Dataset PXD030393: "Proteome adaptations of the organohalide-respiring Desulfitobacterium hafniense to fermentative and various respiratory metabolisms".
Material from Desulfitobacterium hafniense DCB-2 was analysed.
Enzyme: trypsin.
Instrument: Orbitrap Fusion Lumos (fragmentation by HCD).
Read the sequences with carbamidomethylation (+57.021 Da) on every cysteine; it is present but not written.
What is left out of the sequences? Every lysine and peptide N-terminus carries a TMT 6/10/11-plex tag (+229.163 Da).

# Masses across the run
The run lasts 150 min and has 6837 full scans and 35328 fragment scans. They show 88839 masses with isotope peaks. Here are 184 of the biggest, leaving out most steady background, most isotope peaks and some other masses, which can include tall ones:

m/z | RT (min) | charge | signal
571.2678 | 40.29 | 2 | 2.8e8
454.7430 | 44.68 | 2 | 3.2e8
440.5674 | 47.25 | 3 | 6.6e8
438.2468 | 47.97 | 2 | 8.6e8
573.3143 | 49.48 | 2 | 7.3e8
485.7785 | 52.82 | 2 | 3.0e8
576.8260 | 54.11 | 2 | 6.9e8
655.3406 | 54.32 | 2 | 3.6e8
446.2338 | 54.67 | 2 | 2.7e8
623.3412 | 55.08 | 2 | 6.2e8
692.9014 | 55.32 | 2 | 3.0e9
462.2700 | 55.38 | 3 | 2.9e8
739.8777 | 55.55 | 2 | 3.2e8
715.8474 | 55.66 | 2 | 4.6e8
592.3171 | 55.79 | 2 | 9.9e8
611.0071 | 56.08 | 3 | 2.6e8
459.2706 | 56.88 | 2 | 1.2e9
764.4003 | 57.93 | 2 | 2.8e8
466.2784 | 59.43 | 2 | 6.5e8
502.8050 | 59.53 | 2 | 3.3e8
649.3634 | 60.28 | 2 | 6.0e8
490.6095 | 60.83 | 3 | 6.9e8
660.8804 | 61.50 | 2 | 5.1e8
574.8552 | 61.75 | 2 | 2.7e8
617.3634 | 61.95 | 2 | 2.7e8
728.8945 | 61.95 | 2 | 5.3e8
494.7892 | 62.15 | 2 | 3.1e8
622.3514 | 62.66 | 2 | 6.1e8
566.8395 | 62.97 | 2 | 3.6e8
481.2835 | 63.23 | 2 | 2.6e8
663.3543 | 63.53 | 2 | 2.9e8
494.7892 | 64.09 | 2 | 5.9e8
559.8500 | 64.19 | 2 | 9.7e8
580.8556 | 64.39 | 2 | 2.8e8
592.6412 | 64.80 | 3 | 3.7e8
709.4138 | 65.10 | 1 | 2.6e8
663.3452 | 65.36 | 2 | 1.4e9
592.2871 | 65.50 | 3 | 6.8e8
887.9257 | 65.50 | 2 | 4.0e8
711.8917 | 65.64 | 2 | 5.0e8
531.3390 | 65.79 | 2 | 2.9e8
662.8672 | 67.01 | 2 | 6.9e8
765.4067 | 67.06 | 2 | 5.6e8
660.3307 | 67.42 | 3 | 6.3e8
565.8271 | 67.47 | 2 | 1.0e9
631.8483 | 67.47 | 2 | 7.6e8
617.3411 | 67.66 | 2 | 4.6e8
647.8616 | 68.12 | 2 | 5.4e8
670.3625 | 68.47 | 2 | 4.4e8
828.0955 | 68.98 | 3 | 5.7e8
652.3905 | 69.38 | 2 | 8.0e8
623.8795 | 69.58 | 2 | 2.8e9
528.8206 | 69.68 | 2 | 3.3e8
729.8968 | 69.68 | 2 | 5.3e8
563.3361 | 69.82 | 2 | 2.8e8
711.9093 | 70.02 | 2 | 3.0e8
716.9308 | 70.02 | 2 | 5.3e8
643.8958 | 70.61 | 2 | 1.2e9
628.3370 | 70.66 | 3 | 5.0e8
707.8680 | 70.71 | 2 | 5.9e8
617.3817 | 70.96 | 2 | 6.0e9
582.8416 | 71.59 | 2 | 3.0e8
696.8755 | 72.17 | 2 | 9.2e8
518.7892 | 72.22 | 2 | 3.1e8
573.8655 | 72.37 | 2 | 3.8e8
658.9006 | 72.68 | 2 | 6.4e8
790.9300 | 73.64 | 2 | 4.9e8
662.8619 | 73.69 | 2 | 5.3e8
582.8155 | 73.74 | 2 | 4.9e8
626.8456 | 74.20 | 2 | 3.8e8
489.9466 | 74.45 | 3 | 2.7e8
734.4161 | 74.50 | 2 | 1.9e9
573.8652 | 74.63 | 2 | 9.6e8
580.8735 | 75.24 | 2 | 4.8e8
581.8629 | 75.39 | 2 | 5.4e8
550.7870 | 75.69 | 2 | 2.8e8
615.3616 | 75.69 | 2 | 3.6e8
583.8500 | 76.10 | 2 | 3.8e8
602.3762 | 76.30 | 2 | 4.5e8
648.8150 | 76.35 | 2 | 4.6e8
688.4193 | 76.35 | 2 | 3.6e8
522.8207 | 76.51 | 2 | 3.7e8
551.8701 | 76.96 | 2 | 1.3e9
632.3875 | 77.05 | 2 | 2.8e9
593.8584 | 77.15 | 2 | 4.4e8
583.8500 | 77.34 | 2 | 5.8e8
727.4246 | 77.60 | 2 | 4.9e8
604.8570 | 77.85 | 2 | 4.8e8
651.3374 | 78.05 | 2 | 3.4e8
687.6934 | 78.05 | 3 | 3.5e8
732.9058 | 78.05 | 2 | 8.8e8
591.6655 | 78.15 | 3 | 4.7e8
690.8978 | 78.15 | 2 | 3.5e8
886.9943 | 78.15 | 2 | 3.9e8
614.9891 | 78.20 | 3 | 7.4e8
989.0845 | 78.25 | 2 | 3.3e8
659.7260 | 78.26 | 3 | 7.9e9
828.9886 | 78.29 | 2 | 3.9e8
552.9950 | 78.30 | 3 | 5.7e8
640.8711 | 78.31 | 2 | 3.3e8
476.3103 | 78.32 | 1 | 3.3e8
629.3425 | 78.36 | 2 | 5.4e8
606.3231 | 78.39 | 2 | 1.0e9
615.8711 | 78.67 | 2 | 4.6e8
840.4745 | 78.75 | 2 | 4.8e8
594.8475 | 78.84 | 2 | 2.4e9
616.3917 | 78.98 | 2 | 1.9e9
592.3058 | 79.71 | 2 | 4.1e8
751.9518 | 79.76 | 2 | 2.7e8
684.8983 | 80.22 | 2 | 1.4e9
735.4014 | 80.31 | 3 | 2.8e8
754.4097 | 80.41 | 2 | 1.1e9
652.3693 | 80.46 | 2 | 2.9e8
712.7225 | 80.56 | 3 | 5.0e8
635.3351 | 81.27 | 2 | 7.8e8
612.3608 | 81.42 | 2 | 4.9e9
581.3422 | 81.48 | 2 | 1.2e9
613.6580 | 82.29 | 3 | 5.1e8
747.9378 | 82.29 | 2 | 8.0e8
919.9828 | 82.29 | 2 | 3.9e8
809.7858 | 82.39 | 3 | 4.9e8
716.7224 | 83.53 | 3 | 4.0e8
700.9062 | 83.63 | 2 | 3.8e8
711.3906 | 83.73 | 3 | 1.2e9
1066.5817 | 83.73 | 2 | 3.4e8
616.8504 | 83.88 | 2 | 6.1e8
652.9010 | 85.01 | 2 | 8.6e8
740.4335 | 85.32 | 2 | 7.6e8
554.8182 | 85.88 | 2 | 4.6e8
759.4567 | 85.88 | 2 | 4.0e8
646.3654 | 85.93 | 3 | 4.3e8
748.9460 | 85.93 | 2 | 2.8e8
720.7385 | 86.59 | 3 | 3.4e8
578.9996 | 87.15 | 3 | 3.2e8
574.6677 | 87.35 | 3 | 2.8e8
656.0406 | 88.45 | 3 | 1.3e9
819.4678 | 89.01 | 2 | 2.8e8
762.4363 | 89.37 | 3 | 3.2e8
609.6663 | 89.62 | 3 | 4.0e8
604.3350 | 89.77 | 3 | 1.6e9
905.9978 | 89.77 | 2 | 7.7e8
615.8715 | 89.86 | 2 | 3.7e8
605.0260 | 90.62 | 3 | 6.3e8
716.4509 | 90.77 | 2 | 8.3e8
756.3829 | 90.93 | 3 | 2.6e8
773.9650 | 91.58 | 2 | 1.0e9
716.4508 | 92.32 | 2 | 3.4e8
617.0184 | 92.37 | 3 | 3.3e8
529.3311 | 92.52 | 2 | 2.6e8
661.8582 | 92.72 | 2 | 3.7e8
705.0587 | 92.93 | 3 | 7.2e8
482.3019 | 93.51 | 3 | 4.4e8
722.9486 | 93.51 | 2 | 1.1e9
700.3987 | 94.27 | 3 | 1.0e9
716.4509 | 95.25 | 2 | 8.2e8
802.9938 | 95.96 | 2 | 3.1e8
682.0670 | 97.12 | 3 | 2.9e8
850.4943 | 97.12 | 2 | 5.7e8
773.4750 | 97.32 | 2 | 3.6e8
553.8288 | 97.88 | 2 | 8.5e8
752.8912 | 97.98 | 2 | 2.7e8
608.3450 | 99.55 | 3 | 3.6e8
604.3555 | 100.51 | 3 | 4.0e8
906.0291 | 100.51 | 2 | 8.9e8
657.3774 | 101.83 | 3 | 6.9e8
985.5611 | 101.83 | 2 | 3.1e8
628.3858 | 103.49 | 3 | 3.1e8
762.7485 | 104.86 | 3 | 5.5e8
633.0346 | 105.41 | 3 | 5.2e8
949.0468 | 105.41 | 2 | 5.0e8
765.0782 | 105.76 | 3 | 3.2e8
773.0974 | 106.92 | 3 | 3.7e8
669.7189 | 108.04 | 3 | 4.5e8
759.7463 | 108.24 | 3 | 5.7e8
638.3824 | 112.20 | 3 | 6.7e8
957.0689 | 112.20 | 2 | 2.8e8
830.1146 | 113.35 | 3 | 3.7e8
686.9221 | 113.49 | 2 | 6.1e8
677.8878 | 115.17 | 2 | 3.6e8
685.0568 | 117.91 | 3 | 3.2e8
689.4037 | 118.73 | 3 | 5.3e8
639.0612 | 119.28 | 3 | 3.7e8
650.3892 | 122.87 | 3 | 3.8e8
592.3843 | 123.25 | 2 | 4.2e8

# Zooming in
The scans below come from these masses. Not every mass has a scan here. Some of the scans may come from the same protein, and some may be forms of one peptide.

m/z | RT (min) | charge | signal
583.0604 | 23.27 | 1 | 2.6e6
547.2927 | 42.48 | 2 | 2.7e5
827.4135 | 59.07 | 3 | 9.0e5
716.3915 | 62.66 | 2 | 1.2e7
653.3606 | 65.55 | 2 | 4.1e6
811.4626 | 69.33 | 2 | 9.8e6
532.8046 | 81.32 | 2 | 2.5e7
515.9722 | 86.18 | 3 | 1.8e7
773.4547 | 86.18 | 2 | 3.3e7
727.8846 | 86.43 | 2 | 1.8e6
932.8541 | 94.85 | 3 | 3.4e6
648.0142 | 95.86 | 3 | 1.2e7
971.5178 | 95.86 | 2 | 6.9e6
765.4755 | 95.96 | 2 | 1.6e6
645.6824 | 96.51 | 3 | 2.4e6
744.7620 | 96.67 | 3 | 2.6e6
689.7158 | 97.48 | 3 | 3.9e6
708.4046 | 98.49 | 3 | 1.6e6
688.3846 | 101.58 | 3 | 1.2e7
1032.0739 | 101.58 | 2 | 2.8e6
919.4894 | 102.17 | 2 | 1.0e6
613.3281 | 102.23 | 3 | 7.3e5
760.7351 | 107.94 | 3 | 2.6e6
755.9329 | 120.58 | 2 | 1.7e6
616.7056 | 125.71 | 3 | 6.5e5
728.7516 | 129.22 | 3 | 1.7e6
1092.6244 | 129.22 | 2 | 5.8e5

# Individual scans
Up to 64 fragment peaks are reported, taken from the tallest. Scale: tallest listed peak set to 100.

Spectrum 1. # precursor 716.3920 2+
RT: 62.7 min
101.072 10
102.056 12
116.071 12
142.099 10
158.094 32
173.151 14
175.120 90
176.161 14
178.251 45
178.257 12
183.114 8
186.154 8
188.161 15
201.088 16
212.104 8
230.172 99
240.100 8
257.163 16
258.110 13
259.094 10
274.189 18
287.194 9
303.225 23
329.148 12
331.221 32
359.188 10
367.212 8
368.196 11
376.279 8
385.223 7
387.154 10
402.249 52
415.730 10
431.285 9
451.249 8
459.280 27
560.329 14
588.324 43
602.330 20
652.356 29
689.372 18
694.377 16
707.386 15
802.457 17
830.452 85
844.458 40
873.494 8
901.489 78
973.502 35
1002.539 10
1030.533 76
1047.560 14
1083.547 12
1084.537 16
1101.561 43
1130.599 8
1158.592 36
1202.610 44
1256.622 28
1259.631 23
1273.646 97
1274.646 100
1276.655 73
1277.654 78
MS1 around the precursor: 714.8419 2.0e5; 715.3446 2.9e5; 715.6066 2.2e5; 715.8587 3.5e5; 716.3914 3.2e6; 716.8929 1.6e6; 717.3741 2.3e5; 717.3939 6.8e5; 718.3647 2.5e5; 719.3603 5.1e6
Assigned peaks: y1 +R (175.12); y2 +V (274.19); y3 +Q (402.25); y5 +AE (602.33); y7 +EI (844.46); y8 +E (973.50); y9 +Q (1101.56); b1 +T (331.22); b2 +Q (459.28); b3 +E (588.32); b5 +EI (830.45); b6 +A (901.49); b7 +E (1030.53); b8 +Q (1158.59); y1-NH3 (158.09); y2-NH3 (257.16); y3-NH3 (385.22); y9-H2O (1083.55); y9-NH3 (1084.54); a1 (303.23); a2 (431.29); a3 (560.33); a5 (802.46); a6 (873.49); a7 (1002.54); a8 (1130.60); parent-H2O++ (707.39); internal AE (201.09); internal QE-H2O (240.10); internal QE (258.11); internal EE (259.09); internal AEQ (329.15); internal QEE (387.15); Imm-Q (101.07); Imm-E (102.06); whole tag (230.17)
Sequence: TQEEIAEQVR
Assignment confidence: 0.99
Runners-up: none found
From: Uncharacterized protein (Dhaf_3409, B8FPJ5)

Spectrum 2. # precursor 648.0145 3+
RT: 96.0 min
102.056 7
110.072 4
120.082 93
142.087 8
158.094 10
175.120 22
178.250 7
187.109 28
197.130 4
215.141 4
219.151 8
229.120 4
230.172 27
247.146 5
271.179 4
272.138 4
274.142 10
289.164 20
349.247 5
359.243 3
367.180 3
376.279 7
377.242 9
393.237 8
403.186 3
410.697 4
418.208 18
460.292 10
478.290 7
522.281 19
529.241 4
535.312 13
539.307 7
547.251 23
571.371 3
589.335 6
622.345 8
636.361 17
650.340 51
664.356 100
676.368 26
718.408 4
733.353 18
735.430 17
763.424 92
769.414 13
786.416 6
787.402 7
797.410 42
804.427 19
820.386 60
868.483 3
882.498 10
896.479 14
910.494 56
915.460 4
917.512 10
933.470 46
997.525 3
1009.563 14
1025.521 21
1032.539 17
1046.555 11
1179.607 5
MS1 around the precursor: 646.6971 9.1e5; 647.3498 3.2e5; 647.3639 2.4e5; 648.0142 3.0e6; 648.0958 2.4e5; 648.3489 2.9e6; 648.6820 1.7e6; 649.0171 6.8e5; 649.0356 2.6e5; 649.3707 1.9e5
Assigned peaks: y1 +R (175.12); y3 +AL (359.24); y4 +T (460.29); y5 +E (589.34); y6 +S (676.37); y7 +Q (804.43); y8 +I (917.51); y9 +E (1046.56); b1 +Y (393.24); b2 +E (522.28); b3 +Q (650.34); b4 +F (797.41); b5 +V (896.48); b6 +E (1025.52); y1-NH3 (158.09); y2-NH3 (271.18); y7-H2O (786.42); y7-NH3 (787.40); a3 (622.35); a4 (769.41); a5 (868.48); a6 (997.53); Imm-E (102.06); Imm-F (120.08); whole tag (230.17)
Sequence: YEQFVEIQSETALR
Assignment confidence: 0.99
Runners-up: none found
From: Band 7 protein (Dhaf_0786, B8FWW4)

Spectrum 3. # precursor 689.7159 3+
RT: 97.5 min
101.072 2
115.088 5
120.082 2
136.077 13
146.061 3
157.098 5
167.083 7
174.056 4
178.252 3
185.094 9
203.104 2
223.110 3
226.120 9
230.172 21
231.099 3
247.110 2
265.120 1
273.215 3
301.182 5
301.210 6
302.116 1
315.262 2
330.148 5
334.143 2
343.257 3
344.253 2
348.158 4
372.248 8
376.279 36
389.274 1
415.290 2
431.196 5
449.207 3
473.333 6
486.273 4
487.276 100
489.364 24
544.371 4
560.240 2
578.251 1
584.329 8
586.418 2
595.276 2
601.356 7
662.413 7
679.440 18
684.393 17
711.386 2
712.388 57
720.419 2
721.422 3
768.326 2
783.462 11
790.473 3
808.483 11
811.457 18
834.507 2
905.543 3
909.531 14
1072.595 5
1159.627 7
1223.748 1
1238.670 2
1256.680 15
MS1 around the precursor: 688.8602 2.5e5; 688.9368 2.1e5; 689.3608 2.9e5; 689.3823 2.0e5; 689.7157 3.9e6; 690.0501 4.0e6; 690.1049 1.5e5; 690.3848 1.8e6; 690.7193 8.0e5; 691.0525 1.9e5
Assigned peaks: y1 +K (376.28); y2 +L (489.36); y3 +W[Trp->Kynurenin] (679.44); y4 +E (808.48); y5 +T (909.53); y6 +Y (1072.60); y7 +S (1159.63); y8 +P (1256.68); b1 +A (301.21); b2 +A (372.25); b3 +D (487.28); b4 +P (584.33); b5 +Q (712.39); b6 +V (811.46); y3-NH3 (662.41); y4-H2O (790.47); y8-H2O (1238.67); a1 (273.22); a2 (344.25); a5 (684.39); a6 (783.46); internal PS-CO (157.10); internal PS-H2O (167.08); internal PS (185.09); internal TE-CO (203.10); internal PQ (226.12); internal TE (231.10); internal YT-H2O (247.11); internal YT (265.12); internal PSY-H2O (330.15); internal PSY (348.16); internal PSYT (449.21); internal PSYTE (578.25); internal PSYTEW[Trp->Kynurenin] (768.33); Imm-Q (101.07); Imm-Y (136.08); whole tag (230.17)
Sequence: AADPQVPSYTEW[Trp->Kynurenin]LK
Assignment confidence: 0.90
Runners-up: none found
From: Peptidase M24 (Dhaf_4587, B8FWU0)

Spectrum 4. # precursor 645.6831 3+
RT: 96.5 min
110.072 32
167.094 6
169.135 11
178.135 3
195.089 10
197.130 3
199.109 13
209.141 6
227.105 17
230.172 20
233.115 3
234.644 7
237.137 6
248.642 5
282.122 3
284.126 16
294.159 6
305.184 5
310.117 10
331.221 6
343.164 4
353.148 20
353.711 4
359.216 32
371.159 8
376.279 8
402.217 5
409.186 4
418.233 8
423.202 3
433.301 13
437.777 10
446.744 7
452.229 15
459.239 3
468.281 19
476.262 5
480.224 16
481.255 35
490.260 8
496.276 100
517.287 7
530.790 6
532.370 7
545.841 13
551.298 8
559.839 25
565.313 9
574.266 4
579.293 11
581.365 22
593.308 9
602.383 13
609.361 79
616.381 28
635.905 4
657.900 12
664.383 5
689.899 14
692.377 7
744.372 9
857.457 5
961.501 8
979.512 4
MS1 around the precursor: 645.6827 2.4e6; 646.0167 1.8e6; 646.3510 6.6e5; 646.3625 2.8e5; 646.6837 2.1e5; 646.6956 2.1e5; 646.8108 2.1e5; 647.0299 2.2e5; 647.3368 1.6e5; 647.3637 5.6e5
Assigned peaks: y3 +HVF (402.22); y4 +G (459.24); y5 +D (574.27); y7 +GL (744.37); y8 +L (857.46); b1 +E (359.22); b2 +H (496.28); b2++ (248.64); b3 +L (609.36); b3++ (305.18); b4++ +P (353.71); b5++ +E (418.23); b6++ +G (446.74); b7 +S (979.51); b7++ (490.26); b7-H2O (961.50); b7-H2O++ (481.26); b8-H2O++ (530.79); a1 (331.22); a2 (468.28); a3 (581.37); internal GH-CO (167.09); internal GH (195.09); internal PE-CO (199.11); internal HV-CO (209.14); internal PE (227.11); internal HV (237.14); internal PEG (284.13); internal GHV (294.16); internal DGH (310.12); internal GLDG (343.16); internal PEGS (371.16); internal DGHV (409.19); internal LDGH (423.20); Imm-H (110.07); whole tag (230.17)
Sequence: EHLPEGSVLGLDGHVF
Assignment confidence: 0.99
Runners-up: none found
From: Peptidase M24 (Dhaf_4587, B8FWU0)

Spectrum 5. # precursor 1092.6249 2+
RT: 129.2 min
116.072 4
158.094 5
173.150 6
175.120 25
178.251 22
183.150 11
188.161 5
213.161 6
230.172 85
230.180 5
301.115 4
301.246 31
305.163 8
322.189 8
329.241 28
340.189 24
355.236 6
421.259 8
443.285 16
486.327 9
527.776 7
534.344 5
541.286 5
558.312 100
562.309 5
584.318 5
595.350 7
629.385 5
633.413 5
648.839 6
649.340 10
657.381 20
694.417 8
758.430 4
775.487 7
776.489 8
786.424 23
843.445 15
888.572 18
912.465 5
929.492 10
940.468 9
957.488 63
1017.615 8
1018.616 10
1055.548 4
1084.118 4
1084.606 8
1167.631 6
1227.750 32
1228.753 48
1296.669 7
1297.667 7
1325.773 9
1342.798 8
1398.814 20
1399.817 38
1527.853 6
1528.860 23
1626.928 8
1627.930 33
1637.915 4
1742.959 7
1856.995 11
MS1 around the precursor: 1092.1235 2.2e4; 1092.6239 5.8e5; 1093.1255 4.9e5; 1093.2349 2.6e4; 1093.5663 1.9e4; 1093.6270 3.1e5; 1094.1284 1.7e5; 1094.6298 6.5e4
Assigned peaks: y1 +R (175.12); y2 +F (322.19); y3 +V (421.26); y4 +I (534.34); y5 +V (633.41); y7 +AA (775.49); y8 +I (888.57); y9 +E (1017.62); y11 +PI (1227.75); y13 +GN (1398.81); y14 +E (1527.85); y15 +V (1626.93); b1 +V (329.24); b2 +N (443.29); b3 +D (558.31); b4 +V (657.38); b5 +E (786.42); b6 +G (843.45); b7 +N (957.49); b9 +PI (1167.63); b10 +E (1296.67); y1-NH3 (158.09); y2-NH3 (305.16); b3-NH3 (541.29); b7-NH3 (940.47); a1 (301.25); a4 (629.39); a5 (758.43); a7 (929.49); internal VI (213.16); internal EGN (301.12); internal PIE (340.19); internal IAAV (355.24); internal PIEIAA (595.35); whole tag (230.17); y9 M+1 (1018.62); y11 M+1 (1228.75); b10 M+1 (1297.67)
Sequence: VNDVEGNPIEIAAVIVFR
Assignment confidence: 0.99
Runners-up: none found
From: Band 7 protein (Dhaf_0786, B8FWW4)

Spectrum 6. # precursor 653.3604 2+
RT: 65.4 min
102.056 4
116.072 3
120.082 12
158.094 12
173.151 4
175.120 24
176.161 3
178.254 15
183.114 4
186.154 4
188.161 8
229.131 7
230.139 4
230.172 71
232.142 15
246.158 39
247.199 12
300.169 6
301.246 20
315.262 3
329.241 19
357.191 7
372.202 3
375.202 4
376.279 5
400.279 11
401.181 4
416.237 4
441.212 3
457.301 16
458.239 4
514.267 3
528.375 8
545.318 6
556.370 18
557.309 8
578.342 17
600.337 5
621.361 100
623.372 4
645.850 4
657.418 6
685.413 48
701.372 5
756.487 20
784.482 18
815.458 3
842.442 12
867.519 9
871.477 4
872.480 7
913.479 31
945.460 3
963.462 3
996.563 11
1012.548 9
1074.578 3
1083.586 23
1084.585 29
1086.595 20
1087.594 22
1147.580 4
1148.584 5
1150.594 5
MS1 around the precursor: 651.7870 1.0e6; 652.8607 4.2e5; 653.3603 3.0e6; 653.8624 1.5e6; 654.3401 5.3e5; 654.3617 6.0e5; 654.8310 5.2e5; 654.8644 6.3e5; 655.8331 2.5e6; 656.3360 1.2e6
Assigned peaks: y1 +R (175.12); y2 +A (246.16); y3 +E (375.20); b1 +V (329.24); b2 +A (400.28); b3 +G (457.30); b4 +V (556.37); b5 +E (685.41); b6 +V (784.48); y1-NH3 (158.09); y2-NH3 (229.13); y3-H2O (357.19); y4-CH4SO (458.24); y5-CH4SO (557.31); y8-CH4SO (842.44); y9-CH4SO (913.48); b7-CH4SO (867.52); b8-CH4SO (996.56); a1 (301.25); a4 (528.38); a5 (657.42); a6 (756.49); parent-CH4SO++ (621.36); Imm-E (102.06); whole tag (230.17)
Sequence: VAGVEVM[Oxidation]EAR
Assignment confidence: 0.99
Runners-up: none found
From: Band 7 protein (Dhaf_0786, B8FWW4)

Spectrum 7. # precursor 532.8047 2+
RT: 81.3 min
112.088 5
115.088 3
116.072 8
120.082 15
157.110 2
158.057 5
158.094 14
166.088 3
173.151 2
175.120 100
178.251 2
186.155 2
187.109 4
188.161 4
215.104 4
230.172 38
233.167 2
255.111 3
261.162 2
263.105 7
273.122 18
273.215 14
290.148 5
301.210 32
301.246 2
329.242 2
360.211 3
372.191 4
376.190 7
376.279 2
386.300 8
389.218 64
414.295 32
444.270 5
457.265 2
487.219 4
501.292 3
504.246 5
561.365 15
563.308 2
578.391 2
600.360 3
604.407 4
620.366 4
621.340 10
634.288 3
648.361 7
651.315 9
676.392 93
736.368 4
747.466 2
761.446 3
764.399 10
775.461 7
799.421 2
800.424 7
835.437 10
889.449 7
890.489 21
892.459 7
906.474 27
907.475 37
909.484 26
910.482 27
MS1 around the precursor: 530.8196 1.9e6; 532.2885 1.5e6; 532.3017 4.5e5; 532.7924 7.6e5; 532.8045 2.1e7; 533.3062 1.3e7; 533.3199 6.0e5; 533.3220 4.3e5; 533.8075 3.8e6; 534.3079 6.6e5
Assigned peaks: y1 +R (175.12); y2 +D (290.15); y3 +V (389.22); y4 +D (504.25); y5 +F (651.32); y6 +I (764.40); b1 +A (301.21); b2 +I (414.30); b3 +F (561.37); b4 +D (676.39); b5 +V (775.46); b6 +D (890.49); y1-H2O (157.11); y1-NH3 (158.09); y2-NH3 (273.12); y3-NH3 (372.19); y4-NH3 (487.22); y5-NH3 (634.29); a1 (273.22); a2 (386.30); a5 (747.47); internal DV-CO (187.11); internal DV (215.10); internal IF-CO (233.17); internal IF (261.16); internal FD (263.11); internal IFD (376.19); Imm-R-NH3 (112.09); Imm-F (120.08); whole tag (230.17)
Sequence: AIFDVDR
Assignment confidence: 0.99
Runners-up: none found
From: Band 7 protein (Dhaf_0786, B8FWW4)

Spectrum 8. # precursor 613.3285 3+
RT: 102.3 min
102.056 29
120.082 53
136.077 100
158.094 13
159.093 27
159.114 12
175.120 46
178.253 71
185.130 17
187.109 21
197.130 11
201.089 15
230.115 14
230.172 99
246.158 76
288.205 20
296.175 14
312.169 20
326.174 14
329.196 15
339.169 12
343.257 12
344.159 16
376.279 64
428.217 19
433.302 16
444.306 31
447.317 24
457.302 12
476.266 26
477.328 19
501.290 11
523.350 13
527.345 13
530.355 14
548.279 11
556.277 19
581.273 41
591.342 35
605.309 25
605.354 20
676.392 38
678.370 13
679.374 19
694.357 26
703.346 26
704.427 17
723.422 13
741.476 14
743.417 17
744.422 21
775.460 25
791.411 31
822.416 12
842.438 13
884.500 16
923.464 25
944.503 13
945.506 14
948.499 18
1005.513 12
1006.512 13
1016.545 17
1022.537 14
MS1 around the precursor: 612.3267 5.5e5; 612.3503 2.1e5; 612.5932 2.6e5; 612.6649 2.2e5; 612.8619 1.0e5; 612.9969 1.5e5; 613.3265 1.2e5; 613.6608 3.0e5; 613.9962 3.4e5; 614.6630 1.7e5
Assigned peaks: y1 +R (175.12); y3 +PG (329.20); y4 +F (476.27); y5 +E (605.31); y7 +SV (791.41); y9 +DV (1005.51); b2 +TL (444.31); b3 +M[Oxidation] (591.34); b4 +L (704.43); b6 +ED (948.50); y1-NH3 (158.09); y3-NH3 (312.17); b3-CH4SO (527.35); b6-CH4SO (884.50); Imm-E (102.06); Imm-F (120.08); whole tag (230.17); y9 M+1 (1006.51)
Sequence: TLM[Oxidation]LEDVSVEFPGR
Assignment confidence: 0.98
Runners-up: none found
From: ABC transporter related (Dhaf_2470, B8FU84)

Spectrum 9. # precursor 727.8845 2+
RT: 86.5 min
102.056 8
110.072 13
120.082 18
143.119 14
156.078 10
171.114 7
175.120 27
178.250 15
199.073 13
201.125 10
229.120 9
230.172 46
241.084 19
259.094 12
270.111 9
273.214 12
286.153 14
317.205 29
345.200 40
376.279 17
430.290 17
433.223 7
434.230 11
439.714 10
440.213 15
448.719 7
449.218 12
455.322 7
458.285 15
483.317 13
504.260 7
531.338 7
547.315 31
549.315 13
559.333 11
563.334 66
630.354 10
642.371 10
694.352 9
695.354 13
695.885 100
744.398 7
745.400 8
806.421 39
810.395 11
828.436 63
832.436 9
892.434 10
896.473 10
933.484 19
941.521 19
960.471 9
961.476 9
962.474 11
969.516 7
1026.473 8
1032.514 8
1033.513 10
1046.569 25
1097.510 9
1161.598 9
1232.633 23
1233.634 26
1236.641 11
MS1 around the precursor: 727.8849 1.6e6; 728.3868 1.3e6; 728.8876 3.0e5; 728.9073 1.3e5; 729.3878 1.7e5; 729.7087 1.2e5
Assigned peaks: y1 +R (175.12); y4 +LFQ (563.33); y7++ +M[Oxidation]AD (448.72); b1 +D (345.20); b2 +I (458.29); b3 +T (559.33); b6 +M[Oxidation]AD (892.43); y2-NH3 (286.15); y3-NH3 (433.22); y7-CH4SO (832.44); y7-H2O++ (439.71); y8-CH4SO (933.48); y9-CH4SO (1046.57); b4-CH4SO (642.37); b6-CH4SO (828.44); b7-CH4SO (941.52); a1 (317.21); a2 (430.29); a3 (531.34); parent-CH4SO++ (695.89); Imm-F (120.08); whole tag (230.17)
Sequence: DITM[Oxidation]ADLFQR
Assignment confidence: 0.99
Runners-up: none found
From: Negative regulator of genetic competence (Dhaf_4102, B8FTL9)

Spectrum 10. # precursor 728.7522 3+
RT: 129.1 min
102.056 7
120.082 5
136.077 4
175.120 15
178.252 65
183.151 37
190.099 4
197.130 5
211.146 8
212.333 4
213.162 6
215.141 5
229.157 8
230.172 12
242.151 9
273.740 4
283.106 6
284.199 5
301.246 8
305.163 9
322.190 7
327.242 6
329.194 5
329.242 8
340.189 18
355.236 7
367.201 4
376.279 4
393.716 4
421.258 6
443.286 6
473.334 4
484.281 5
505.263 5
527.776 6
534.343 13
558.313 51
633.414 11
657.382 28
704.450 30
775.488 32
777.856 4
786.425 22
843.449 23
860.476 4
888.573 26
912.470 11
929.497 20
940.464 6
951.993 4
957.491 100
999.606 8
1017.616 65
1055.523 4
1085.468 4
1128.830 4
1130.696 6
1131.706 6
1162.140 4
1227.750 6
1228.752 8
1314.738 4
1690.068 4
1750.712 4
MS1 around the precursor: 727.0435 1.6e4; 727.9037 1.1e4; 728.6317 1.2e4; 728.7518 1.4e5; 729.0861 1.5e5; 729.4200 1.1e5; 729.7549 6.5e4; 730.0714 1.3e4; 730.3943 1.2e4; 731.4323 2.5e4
The same neutral mass as scan 5, at another charge and at about the same time. Shared peaks include scan 5's y2, y3, y4, y5, y7, y8, y9 and y11.
Assigned peaks: y1 +R (175.12); y2 +F (322.19); y3 +V (421.26); y4 +I (534.34); y5 +V (633.41); y6 +A (704.45); y7 +A (775.49); y8 +I (888.57); y9 +E (1017.62); y10 +I (1130.70); y11 +P (1227.75); b1 +V (329.24); b2 +N (443.29); b3 +D (558.31); b4 +V (657.38); b5 +E (786.43); b6 +G (843.45); b7 +N (957.49); y2-NH3 (305.16); y9-H2O (999.61); b7-NH3 (940.46); a1 (301.25); a7 (929.50); internal PI-CO (183.15); internal PI (211.15); internal VI (213.16); internal AAV (242.15); internal AVI (284.20); internal PIE (340.19); internal IAAV (355.24); Imm-E (102.06); Imm-F (120.08); whole tag (230.17); y10 M+1 (1131.71); y11 M+1 (1228.75)
Sequence: VNDVEGNPIEIAAVIVFR
Assignment confidence: 0.99
Runners-up: none found
From: Band 7 protein (Dhaf_0786, B8FWW4)

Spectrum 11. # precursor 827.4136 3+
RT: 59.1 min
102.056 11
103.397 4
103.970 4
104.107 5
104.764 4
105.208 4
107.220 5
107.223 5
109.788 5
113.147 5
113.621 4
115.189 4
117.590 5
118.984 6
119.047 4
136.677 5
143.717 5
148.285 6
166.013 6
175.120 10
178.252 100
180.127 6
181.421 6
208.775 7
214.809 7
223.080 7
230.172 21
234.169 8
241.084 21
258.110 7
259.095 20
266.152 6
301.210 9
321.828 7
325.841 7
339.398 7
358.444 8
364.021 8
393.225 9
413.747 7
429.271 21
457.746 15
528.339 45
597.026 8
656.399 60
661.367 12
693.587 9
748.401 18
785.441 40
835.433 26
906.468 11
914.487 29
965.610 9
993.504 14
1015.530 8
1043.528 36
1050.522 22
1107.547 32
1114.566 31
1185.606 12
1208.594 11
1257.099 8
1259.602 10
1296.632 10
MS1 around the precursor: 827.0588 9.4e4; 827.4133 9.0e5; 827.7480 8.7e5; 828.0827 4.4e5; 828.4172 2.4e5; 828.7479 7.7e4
Assigned peaks: y1 +R (175.12); y7 (661.37); y8 +S (748.40); y9 +S (835.43); y10 +A (906.47); y11 +S (993.50); y12 +G (1050.52); y13 +G (1107.55); y14 +T (1208.59); b1 +A (301.21); b2 +Q (429.27); b3 +V (528.34); b4 +Q (656.40); b5 +E (785.44); b6 +E (914.49); b7 +E (1043.53); b8 +A (1114.57); b9 +A (1185.61); a7 (1015.53); internal EE-H2O (241.08); internal QE (258.11); internal EE (259.10); Imm-E (102.06); whole tag (230.17)
Sequence: AQVQEEEAASTGGSASSGTAVGTR
Assignment confidence: 0.99
Runners-up: none found
From: ABC transporter related (Dhaf_2470, B8FU84)

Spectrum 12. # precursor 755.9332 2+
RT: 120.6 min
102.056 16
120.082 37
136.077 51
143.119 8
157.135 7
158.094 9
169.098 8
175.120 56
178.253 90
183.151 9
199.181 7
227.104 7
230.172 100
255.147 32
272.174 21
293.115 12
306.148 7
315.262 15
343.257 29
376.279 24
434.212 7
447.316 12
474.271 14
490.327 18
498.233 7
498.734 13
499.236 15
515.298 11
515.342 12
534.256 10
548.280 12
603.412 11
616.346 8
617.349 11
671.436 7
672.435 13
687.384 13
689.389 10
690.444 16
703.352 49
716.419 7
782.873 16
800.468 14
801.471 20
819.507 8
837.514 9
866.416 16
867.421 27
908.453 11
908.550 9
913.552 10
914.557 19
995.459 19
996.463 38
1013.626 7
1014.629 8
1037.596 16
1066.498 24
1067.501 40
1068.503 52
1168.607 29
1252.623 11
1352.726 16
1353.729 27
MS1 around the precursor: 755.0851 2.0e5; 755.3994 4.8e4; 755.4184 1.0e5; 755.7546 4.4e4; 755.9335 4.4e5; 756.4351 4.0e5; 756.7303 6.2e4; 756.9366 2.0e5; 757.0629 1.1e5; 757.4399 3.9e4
Assigned peaks: y1 +R (175.12); y4 +LAD (474.27); y8 (908.45); y10 +FI (1168.61); b1 +I (343.26); b2 +F (490.33); b3 +I (603.41); b4 +S (690.44); b5 +F (837.51); b6 +A (908.55); b7 +E (1037.60); y1-NH3 (158.09); b4-H2O (672.44); b5-H2O (819.51); a1 (315.26); internal SFA (306.15); Imm-E (102.06); Imm-F (120.08); whole tag (230.17)
Sequence: IFISFAELADR
Assignment confidence: 0.99
Runners-up: none found
From: Negative regulator of genetic competence (Dhaf_4102, B8FTL9)

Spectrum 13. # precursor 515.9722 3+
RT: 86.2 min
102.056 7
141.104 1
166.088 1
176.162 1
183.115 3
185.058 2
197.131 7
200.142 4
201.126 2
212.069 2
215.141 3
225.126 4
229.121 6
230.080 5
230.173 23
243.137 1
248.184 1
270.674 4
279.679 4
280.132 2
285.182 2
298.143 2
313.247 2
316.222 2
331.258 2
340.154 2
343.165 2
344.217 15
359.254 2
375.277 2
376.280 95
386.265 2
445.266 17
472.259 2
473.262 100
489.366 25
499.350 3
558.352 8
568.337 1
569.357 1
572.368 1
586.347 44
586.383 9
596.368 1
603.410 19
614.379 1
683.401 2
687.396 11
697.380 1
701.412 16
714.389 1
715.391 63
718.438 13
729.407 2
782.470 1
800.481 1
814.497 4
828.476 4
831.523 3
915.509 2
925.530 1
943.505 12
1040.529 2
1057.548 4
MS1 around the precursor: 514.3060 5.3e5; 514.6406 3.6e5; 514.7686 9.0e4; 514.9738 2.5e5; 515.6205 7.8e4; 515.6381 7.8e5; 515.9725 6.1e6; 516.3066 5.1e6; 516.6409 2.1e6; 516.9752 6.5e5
Assigned peaks: y1 +K (376.28); y2 +L (489.37); y3 +N (603.41); y4 +D (718.44); y5 +L (831.52); b1 +N (344.22); b2 +E (473.26); b3 +I (586.35); b4 +E (715.39); b5 +L (828.48); b6 +D (943.51); b7 +N (1057.55); y1-NH3 (359.25); y3-NH3 (586.38); y4-NH3 (701.41); y5-NH3 (814.50); b3-H2O (568.34); b4-H2O (697.38); b7-NH3 (1040.53); a1 (316.22); a2 (445.27); a3 (558.35); a4 (687.40); a5 (800.48); a6 (915.51); internal LD-CO (201.13); internal EI-CO (215.14); internal EI-H2O (225.13); internal LD (229.12); internal DN (230.08); internal EI (243.14); internal LDN (343.17); Imm-E (102.06); whole tag (230.17)
Sequence: NEIELDNLK
Assignment confidence: 0.99
Runners-up: none found
From: Peptidase M24 (Dhaf_4587, B8FWU0)

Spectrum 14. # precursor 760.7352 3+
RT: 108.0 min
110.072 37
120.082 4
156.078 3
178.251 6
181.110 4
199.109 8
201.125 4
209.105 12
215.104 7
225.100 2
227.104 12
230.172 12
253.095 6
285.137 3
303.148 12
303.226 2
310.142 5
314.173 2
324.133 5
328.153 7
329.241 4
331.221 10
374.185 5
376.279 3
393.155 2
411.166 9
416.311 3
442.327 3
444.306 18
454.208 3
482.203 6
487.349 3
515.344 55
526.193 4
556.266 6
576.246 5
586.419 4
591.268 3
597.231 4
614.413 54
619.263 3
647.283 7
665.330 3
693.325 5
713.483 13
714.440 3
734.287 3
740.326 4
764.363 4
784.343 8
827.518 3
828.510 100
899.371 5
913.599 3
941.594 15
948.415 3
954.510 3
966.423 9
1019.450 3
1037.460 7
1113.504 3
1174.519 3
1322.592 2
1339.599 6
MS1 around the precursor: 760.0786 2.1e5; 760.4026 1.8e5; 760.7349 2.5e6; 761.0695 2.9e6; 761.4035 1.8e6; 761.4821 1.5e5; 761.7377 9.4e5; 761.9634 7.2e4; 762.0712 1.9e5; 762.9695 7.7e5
Assigned peaks: y2 +HF (303.15); y3 +A (374.19); y5 +SD (576.25); y6 +A (647.28); y7 +H (784.34); y8 +D (899.37); y10 +TL (1113.50); y12 +PE (1339.60); b1 +T (331.22); b2 +L (444.31); b3 +A (515.34); b4 +V (614.41); b5 +V (713.48); b6 +D (828.51); b7 +I (941.59); y2-H2O (285.14); a1 (303.23); a2 (416.31); a3 (487.35); a4 (586.42); a7 (913.60); internal HA-CO (181.11); internal PE-CO (199.11); internal HA (209.11); internal VD (215.10); internal DH-CO (225.10); internal PE (227.10); internal DH (253.10); internal PET-H2O (310.14); internal VVD (314.17); internal DHA (324.13); internal PET (328.15); internal DHAS (411.17); internal PETLD (556.27); internal PETLDH (693.33); Imm-H (110.07); Imm-F (120.08); whole tag (230.17)
Sequence: TLAVVDIPETLDHASDAHF
Assignment confidence: 0.99
Runners-up: none found
From: Transcriptional regulator, XRE family (Dhaf_1442, B8FNX1)

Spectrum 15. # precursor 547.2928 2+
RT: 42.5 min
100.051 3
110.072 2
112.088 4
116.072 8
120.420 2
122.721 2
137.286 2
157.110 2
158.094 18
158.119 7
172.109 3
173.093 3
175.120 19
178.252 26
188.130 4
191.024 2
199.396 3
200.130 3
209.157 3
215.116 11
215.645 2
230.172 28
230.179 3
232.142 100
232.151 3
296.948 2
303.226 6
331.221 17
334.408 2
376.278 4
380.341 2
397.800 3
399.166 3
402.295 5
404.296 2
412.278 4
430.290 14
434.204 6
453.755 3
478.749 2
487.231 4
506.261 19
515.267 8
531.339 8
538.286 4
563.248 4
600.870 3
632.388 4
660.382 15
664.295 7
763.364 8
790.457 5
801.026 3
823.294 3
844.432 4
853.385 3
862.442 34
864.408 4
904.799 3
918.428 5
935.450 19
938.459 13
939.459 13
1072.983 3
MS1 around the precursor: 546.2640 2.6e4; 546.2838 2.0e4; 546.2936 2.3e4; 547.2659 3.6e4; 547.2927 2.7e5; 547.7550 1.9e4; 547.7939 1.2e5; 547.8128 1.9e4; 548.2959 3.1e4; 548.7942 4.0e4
Assigned peaks: y1 +R (175.12); y2 +G (232.14); y4 +SD (434.20); y5 +E (563.25); y6 +T (664.30); y7 +V (763.36); b1 +T (331.22); b2 +V (430.29); b3 +T (531.34); b4 +E (660.38); b6 +SD (862.44); y1-H2O (157.11); y1-NH3 (158.09); y2-NH3 (215.12); b2-H2O (412.28); b6-H2O (844.43); a1 (303.23); a2 (402.30); a4 (632.39); parent-H2O++ (538.29); Imm-R-NH3 (112.09); whole tag (230.17)
Sequence: TVTESDGR
Assignment confidence: 0.99
Runners-up: none found
From: Uncharacterized protein (Dhaf_3409, B8FPJ5)

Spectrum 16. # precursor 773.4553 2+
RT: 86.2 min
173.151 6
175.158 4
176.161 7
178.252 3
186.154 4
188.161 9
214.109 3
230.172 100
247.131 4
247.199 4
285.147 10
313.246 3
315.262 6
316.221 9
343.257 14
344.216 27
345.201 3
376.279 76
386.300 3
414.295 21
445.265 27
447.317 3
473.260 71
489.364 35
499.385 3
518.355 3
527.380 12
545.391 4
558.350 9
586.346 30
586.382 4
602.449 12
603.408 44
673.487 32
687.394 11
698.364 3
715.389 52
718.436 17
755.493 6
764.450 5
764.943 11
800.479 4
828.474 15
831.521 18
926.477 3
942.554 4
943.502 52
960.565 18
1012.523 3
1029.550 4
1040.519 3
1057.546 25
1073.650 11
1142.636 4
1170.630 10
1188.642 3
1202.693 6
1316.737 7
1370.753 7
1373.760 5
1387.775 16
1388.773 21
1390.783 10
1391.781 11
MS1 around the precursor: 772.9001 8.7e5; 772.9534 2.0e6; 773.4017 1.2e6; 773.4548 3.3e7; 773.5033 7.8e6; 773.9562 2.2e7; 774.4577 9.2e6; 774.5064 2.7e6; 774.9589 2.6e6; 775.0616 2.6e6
Same neutral mass as scan 13, at another charge and at about the same time. Recurring here: that scan's b5, b6, b7, y1, y2, y3, y4 and y5.
Assigned peaks: y1 +K (376.28); y2 +L (489.36); y3 +N (603.41); y4 +D (718.44); y5 +L (831.52); y6 +E (960.57); y7 +I (1073.65); y8 +E (1202.69); b1 +N (344.22); b2 +E (473.26); b3 +I (586.35); b4 +E (715.39); b5 +L (828.47); b6 +D (943.50); b7 +N (1057.55); b8 +L (1170.63); y3-NH3 (586.38); y6-H2O (942.55); b4-NH3 (698.36); b6-NH3 (926.48); b7-NH3 (1040.52); a1 (316.22); a2 (445.27); a3 (558.35); a4 (687.39); a5 (800.48); a7 (1029.55); a8 (1142.64); parent-H2O++ (764.45); parent-NH3++ (764.94); whole tag (230.17)
Sequence: NEIELDNLK
Assignment confidence: 0.99
Runners-up: none found
From: Peptidase M24 (Dhaf_4587, B8FWU0)

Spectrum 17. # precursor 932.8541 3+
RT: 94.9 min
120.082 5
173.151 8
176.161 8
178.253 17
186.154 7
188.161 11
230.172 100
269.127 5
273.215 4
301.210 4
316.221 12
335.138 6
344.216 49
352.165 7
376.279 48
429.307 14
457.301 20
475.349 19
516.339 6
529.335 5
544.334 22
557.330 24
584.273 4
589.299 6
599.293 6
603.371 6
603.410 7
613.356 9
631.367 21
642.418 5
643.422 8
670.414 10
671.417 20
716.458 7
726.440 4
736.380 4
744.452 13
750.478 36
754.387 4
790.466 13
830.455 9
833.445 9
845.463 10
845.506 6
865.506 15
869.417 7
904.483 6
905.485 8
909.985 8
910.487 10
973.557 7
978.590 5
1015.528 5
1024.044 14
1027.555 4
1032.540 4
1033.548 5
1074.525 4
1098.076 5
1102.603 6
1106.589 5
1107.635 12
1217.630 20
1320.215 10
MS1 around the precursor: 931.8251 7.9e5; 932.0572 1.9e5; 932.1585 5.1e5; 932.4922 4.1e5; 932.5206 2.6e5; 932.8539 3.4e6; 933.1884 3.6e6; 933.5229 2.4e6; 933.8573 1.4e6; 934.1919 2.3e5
Assigned peaks: y1 +K (376.28); y2 +V (475.35); y3 +Q (603.41); y4 +F (750.48); y5 +D (865.51); y6 +I (978.59); y7 +E (1107.64); y9++ +KD (790.47); b1 +N (344.22); b2 +L (457.30); b3 +S (544.33); b4 +S (631.37); b5 +L (744.45); b6 +T (845.51); b7 +Q (973.56); b8 +E (1102.60); b9 +D (1217.63); b11++ +KD (845.46); b12++ +E (909.99); b14++ +ID (1024.04); b4-H2O (613.36); b5-H2O (726.44); b14-NH3++ (1015.53); a1 (316.22); a2 (429.31); a3 (516.34); a4 (603.37); a5 (716.46); Imm-F (120.08); whole tag (230.17); b12++ M+1 (910.49)
Sequence: NLSSLTQEDKDEIDFQVK
Assignment confidence: 0.99
Runners-up: none found
From: Transcriptional regulator, XRE family (Dhaf_1442, B8FNX1)

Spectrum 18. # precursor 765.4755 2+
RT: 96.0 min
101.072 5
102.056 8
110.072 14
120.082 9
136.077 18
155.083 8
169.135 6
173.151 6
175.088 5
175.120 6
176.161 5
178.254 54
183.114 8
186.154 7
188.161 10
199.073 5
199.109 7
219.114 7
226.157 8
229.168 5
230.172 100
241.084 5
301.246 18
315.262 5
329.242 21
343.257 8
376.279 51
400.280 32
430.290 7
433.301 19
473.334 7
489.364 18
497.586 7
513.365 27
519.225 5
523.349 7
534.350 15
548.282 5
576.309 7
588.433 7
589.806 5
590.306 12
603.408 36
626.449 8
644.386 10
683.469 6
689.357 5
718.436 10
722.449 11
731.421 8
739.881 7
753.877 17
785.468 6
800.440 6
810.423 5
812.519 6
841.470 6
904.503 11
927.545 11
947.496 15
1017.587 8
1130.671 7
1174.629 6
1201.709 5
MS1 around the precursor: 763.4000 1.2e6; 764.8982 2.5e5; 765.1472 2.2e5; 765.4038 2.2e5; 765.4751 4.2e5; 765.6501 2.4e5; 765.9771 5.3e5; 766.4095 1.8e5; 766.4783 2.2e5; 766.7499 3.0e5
Assigned peaks: y1 +K (376.28); y2 +G (433.30); y4 +GI (603.41); y5 +N[Deamidated] (718.44); y7 +GE (904.50); y8 +L (1017.59); y9 +L (1130.67); y10 +A (1201.71); b1 +V (329.24); b2 +A (400.28); b3 +L (513.37); b4 +L (626.45); b5 +G (683.47); b6 +E (812.52); b7 +N[Deamidated] (927.55); a1 (301.25); Imm-E (102.06); whole tag (230.17)
Sequence: VALLGEN[Deamidated]GIGK
Assignment confidence: 0.99
Runners-up: none found
From: ABC transporter related (Dhaf_2470, B8FU84)

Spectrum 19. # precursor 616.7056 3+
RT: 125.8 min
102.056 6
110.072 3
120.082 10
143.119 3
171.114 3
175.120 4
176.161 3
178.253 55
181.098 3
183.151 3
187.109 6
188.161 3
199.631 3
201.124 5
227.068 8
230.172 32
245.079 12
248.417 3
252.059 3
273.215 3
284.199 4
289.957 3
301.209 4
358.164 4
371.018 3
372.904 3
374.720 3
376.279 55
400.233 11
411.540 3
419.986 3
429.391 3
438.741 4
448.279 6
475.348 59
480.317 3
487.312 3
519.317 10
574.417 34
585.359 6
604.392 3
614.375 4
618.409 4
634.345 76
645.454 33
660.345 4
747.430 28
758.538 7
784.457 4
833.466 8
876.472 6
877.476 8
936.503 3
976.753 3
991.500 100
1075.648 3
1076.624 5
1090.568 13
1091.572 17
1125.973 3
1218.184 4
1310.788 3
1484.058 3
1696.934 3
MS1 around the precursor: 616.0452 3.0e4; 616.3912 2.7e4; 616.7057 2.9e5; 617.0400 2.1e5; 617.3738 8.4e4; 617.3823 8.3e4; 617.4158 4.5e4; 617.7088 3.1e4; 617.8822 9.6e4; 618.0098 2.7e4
Assigned peaks: y1 +K (376.28); y2 +V (475.35); y3 +V (574.42); y4 +A (645.45); y5 +L (758.54); b1 +A (301.21); b2 +F (448.28); b3 +A (519.32); b4 +D (634.35); b5 +I (747.43); b6 +E (876.47); b7 +D (991.50); b8 +V (1090.57); a1 (273.22); internal AV-CO (143.12); internal AV (171.11); internal ED-H2O (227.07); internal ED (245.08); internal VLA (284.20); internal DIE (358.16); Imm-E (102.06); Imm-F (120.08); whole tag (230.17); b8 M+1 (1091.57)
Sequence: AFADIEDVLAVVK
Assignment confidence: 0.99
Runners-up: none found
From: Negative regulator of genetic competence (Dhaf_4102, B8FTL9)

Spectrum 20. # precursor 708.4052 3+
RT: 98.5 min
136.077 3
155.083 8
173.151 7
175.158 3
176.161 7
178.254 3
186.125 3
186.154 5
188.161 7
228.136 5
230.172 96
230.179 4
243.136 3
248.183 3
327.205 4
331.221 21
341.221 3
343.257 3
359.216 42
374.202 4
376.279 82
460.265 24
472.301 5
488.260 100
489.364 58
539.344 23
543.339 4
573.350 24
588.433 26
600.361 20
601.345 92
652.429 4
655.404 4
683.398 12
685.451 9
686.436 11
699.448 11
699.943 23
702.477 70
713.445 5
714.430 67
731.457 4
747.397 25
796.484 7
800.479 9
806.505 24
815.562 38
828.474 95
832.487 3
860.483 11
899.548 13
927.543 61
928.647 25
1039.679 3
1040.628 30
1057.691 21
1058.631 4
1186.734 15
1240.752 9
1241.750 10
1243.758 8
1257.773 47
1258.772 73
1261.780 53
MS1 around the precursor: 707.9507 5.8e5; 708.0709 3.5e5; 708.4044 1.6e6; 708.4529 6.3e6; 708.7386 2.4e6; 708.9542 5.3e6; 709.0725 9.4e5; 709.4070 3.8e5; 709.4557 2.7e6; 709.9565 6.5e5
Assigned peaks: y1 +K (376.28); y2 +Y (539.34); y3 +I (652.43); y5 +PG (806.51); b1 +L (343.26); b2 +E (472.30); b3 +A (543.34); b4 +G (600.36); b5 +M[Oxidation] (747.40); b6 +I (860.48); b5-CH4SO (683.40); b6-CH4SO (796.48); a6 (832.49); Imm-Y (136.08); whole tag (230.17)
Sequence: LEAGM[Oxidation]ILTNEPGIYK
Assignment confidence: 0.90
Runners-up: none found
From: Peptidase M24 (Dhaf_4587, B8FWU0)
Probable second peptide in the scan: EELINVLK, charge 2, m/z 708.45; its peaks: b2 (488.26); y2 (489.36); y3 (588.43); b3 (601.35); y4 (702.48); b4 (714.43); y5 (815.56); b5 (828.47); b6 (927.54); y6 (928.65); b7 (1040.63); y7 (1057.69)

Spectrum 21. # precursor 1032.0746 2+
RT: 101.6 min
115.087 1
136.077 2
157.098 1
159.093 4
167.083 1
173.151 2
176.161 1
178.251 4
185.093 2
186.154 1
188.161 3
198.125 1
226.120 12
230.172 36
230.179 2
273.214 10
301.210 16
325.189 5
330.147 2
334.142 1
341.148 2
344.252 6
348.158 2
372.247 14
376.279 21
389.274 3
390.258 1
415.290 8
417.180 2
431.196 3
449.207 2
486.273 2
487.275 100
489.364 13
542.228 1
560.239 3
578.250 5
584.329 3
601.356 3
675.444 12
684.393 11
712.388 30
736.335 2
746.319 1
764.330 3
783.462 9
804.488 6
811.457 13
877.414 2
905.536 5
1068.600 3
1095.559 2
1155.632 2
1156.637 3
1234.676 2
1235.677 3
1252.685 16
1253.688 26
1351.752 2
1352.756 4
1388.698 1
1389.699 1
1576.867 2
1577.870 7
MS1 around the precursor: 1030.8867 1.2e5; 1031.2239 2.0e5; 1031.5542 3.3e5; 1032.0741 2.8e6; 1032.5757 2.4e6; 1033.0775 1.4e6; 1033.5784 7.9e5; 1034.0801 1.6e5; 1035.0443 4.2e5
Against scan 3, the neutral mass is about 3.99 Da lighter. Shared peaks include scan 3's b1, b2, b3, b4, b5, b6, y1 and y2. Shifted by that mass: scan 3's y3 to 675.44, y4 to 804.49, y5 to 905.54, y6 to 1068.60, y7 to 1155.63.
Assigned peaks: y1 +K (376.28); y2 +L (489.36); y3 +W (675.44); y4 +E (804.49); y5 +T (905.54); y6 +Y (1068.60); y7 +S (1155.63); y8 +P (1252.69); y9 +V (1351.75); y11 +PQ (1576.87); b1 +A (301.21); b2 +A (372.25); b3 +D (487.28); b4 +P (584.33); b5 +Q (712.39); b6 +V (811.46); b11 (1388.70); y8-H2O (1234.68); a1 (273.21); a2 (344.25); a5 (684.39); a6 (783.46); internal PS-CO (157.10); internal PS-H2O (167.08); internal PS (185.09); internal PQ-CO (198.13); internal PQ (226.12); internal PQV (325.19); internal PSY-H2O (330.15); internal DPQ (341.15); internal PSY (348.16); internal TEW (417.18); internal PSYT (449.21); internal PSYTE (578.25); internal PSYTEW (764.33); Imm-Y (136.08); Imm-W (159.09); whole tag (230.17); y8-H2O M+1 (1235.68); b11 M+1 (1389.70)
Sequence: AADPQVPSYTEWLK
Assignment confidence: 0.99
Runners-up: none found
From: Peptidase M24 (Dhaf_4587, B8FWU0)

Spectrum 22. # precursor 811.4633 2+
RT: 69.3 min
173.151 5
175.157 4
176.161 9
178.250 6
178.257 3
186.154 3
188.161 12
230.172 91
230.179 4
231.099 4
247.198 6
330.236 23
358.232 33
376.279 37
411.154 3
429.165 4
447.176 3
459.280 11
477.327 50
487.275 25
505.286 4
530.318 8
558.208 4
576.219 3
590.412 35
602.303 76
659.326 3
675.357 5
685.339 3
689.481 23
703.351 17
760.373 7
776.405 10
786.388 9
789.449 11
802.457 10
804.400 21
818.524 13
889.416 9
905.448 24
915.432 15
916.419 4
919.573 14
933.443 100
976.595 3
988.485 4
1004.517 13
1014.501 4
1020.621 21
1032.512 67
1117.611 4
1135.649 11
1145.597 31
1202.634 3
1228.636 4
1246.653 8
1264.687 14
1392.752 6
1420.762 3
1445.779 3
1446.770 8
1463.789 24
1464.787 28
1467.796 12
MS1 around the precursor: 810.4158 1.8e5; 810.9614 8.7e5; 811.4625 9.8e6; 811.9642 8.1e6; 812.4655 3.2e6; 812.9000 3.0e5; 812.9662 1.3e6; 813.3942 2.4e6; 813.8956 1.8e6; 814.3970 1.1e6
Assigned peaks: y1 +K (376.28); y2 +T (477.33); y3 +I (590.41); y4 +V (689.48); y5 +E (818.52); y6 +T (919.57); y7 +T (1020.62); y8 +D (1135.65); y9 +E (1264.69); b1 +Q (358.23); b2 +E (487.28); b3 +D (602.30); b4 +T (703.35); b5 +T (804.40); b6 +E (933.44); b7 +V (1032.51); b8 +I (1145.60); b9 +T (1246.65); b4-H2O (685.34); b5-H2O (786.39); b6-H2O (915.43); b6-NH3 (916.42); b7-H2O (1014.50); b9-H2O (1228.64); a1 (330.24); a2 (459.28); a4 (675.36); a5 (776.41); a6 (905.45); a7 (1004.52); parent-H2O++ (802.46); internal TE (231.10); internal EDTT (447.18); whole tag (230.17)
Sequence: QEDTTEVITK
Assignment confidence: 0.99
Runners-up: none found
From: Negative regulator of genetic competence (Dhaf_4102, B8FTL9)

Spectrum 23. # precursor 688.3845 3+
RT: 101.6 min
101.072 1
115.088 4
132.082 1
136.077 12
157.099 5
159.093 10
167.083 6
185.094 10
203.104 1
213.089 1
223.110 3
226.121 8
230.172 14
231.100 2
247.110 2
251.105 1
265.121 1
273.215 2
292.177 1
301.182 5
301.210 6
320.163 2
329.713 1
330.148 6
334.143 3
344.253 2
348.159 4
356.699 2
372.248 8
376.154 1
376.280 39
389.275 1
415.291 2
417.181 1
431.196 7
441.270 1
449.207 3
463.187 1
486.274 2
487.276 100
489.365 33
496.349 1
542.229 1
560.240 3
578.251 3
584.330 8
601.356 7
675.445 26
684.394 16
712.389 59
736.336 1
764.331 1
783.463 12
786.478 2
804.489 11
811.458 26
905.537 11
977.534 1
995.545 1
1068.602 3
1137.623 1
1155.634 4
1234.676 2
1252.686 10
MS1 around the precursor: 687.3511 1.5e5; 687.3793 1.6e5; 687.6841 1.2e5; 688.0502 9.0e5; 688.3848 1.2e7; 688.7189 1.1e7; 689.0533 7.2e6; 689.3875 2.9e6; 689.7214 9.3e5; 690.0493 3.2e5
Same neutral mass as scan 21, in a different charge state and at about the same time. Recurring here: scan 21's y1, y2, y3, y4, y5, y6, y7 and y8.
Assigned peaks: y1 +K (376.28); y2 +L (489.37); y3 +W (675.45); y4 +E (804.49); y5 +T (905.54); y6 +Y (1068.60); y7 +S (1155.63); y8 +P (1252.69); b1 +A (301.21); b2 +A (372.25); b3 +D (487.28); b4 +P (584.33); b5 +Q (712.39); b6 +V (811.46); b8 +PS (995.55); y3-NH3++ (329.71); y4-H2O (786.48); y7-H2O (1137.62); y8-H2O (1234.68); b8-H2O (977.53); a1 (273.22); a2 (344.25); a5 (684.39); a6 (783.46); internal PS-CO (157.10); internal PS-H2O (167.08); internal PS (185.09); internal TE-CO (203.10); internal DP (213.09); internal SY-CO (223.11); internal PQ (226.12); internal TE (231.10); internal YT-H2O (247.11); internal SY (251.11); internal YT (265.12); internal PSY-H2O (330.15); internal PSY (348.16); internal TEW (417.18); internal PSYT (449.21); internal PSYTE (578.25); internal PSYTEW (764.33); Imm-Q (101.07); Imm-Y (136.08); Imm-W (159.09); whole tag (230.17)
Sequence: AADPQVPSYTEWLK
Assignment confidence: 0.99
Runners-up: none found
From: Peptidase M24 (Dhaf_4587, B8FWU0)

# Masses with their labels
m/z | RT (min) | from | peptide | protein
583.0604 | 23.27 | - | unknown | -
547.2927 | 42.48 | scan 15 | TVTESDGR | Uncharacterized protein (B8FPJ5)
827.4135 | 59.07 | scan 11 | AQVQEEEAASTGGSASSGTAVGTR | ABC transporter related (B8FU84)
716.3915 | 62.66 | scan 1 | TQEEIAEQVR | Uncharacterized protein (B8FPJ5)
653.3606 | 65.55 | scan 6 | VAGVEVM[Oxidation]EAR | Band 7 protein (B8FWW4)
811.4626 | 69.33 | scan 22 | QEDTTEVITK | Negative regulator of genetic competence (B8FTL9)
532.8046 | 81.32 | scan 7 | AIFDVDR | Band 7 protein (B8FWW4)
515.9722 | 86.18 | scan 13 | NEIELDNLK | Peptidase M24 (B8FWU0)
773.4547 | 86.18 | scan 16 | NEIELDNLK | Peptidase M24 (B8FWU0)
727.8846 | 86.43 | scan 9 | DITM[Oxidation]ADLFQR | Negative regulator of genetic competence (B8FTL9)
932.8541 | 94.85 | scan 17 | NLSSLTQEDKDEIDFQVK | Transcriptional regulator, XRE family (B8FNX1)
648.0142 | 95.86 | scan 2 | YEQFVEIQSETALR | Band 7 protein (B8FWW4)
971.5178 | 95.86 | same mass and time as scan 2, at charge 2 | YEQFVEIQSETALR | Band 7 protein (B8FWW4)
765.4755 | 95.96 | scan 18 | VALLGEN[Deamidated]GIGK | ABC transporter related (B8FU84)
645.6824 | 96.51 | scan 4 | EHLPEGSVLGLDGHVF | Peptidase M24 (B8FWU0)
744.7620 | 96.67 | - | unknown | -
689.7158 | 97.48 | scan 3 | AADPQVPSYTEW[Trp->Kynurenin]LK | Peptidase M24 (B8FWU0)
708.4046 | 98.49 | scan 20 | LEAGM[Oxidation]ILTNEPGIYK | Peptidase M24 (B8FWU0)
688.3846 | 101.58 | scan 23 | AADPQVPSYTEWLK | Peptidase M24 (B8FWU0)
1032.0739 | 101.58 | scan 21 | AADPQVPSYTEWLK | Peptidase M24 (B8FWU0)
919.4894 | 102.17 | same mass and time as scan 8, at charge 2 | TLM[Oxidation]LEDVSVEFPGR | ABC transporter related (B8FU84)
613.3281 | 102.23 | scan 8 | TLM[Oxidation]LEDVSVEFPGR | ABC transporter related (B8FU84)
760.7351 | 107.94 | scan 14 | TLAVVDIPETLDHASDAHF | Transcriptional regulator, XRE family (B8FNX1)
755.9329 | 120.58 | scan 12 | IFISFAELADR | Negative regulator of genetic competence (B8FTL9)
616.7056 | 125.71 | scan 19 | AFADIEDVLAVVK | Negative regulator of genetic competence (B8FTL9)
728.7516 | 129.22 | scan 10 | VNDVEGNPIEIAAVIVFR | Band 7 protein (B8FWW4)
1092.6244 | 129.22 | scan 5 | VNDVEGNPIEIAAVIVFR | Band 7 protein (B8FWW4)

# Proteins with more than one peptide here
- Scans 1 and 15: 2 peptides of Uncharacterized protein (Dhaf_3409, B8FPJ5). These scans cover residues 37-46 and 74-81 of its 153 residues.
- Scans 2, 5, 6, 7 and 10: 4 peptides of Band 7 protein (Dhaf_0786, B8FWW4). These scans cover residues 103-120, 127-147 and 186-195 of its 280 residues.
- Scans 3, 4, 13, 16, 20, 21 and 23: 4 peptides of Peptidase M24 (Dhaf_4587, B8FWU0). These scans cover residues 88-117, 303-311 and 493-507 of its 590 residues.
- Scans 8, 11 and 18: 3 peptides of ABC transporter related (Dhaf_2470, B8FU84). These scans cover residues 318-331, 347-357 and 520-543 of its 620 residues.
- Scans 9, 12, 19 and 22: 4 peptides of Negative regulator of genetic competence (Dhaf_4102, B8FTL9). These scans cover residues 13-33, 79-88 and 106-118 of its 193 residues.
- Scans 14 and 17: 2 peptides of Transcriptional regulator, XRE family (Dhaf_1442, B8FNX1). These scans cover residues 13-30 and 85-103 of its 103 residues.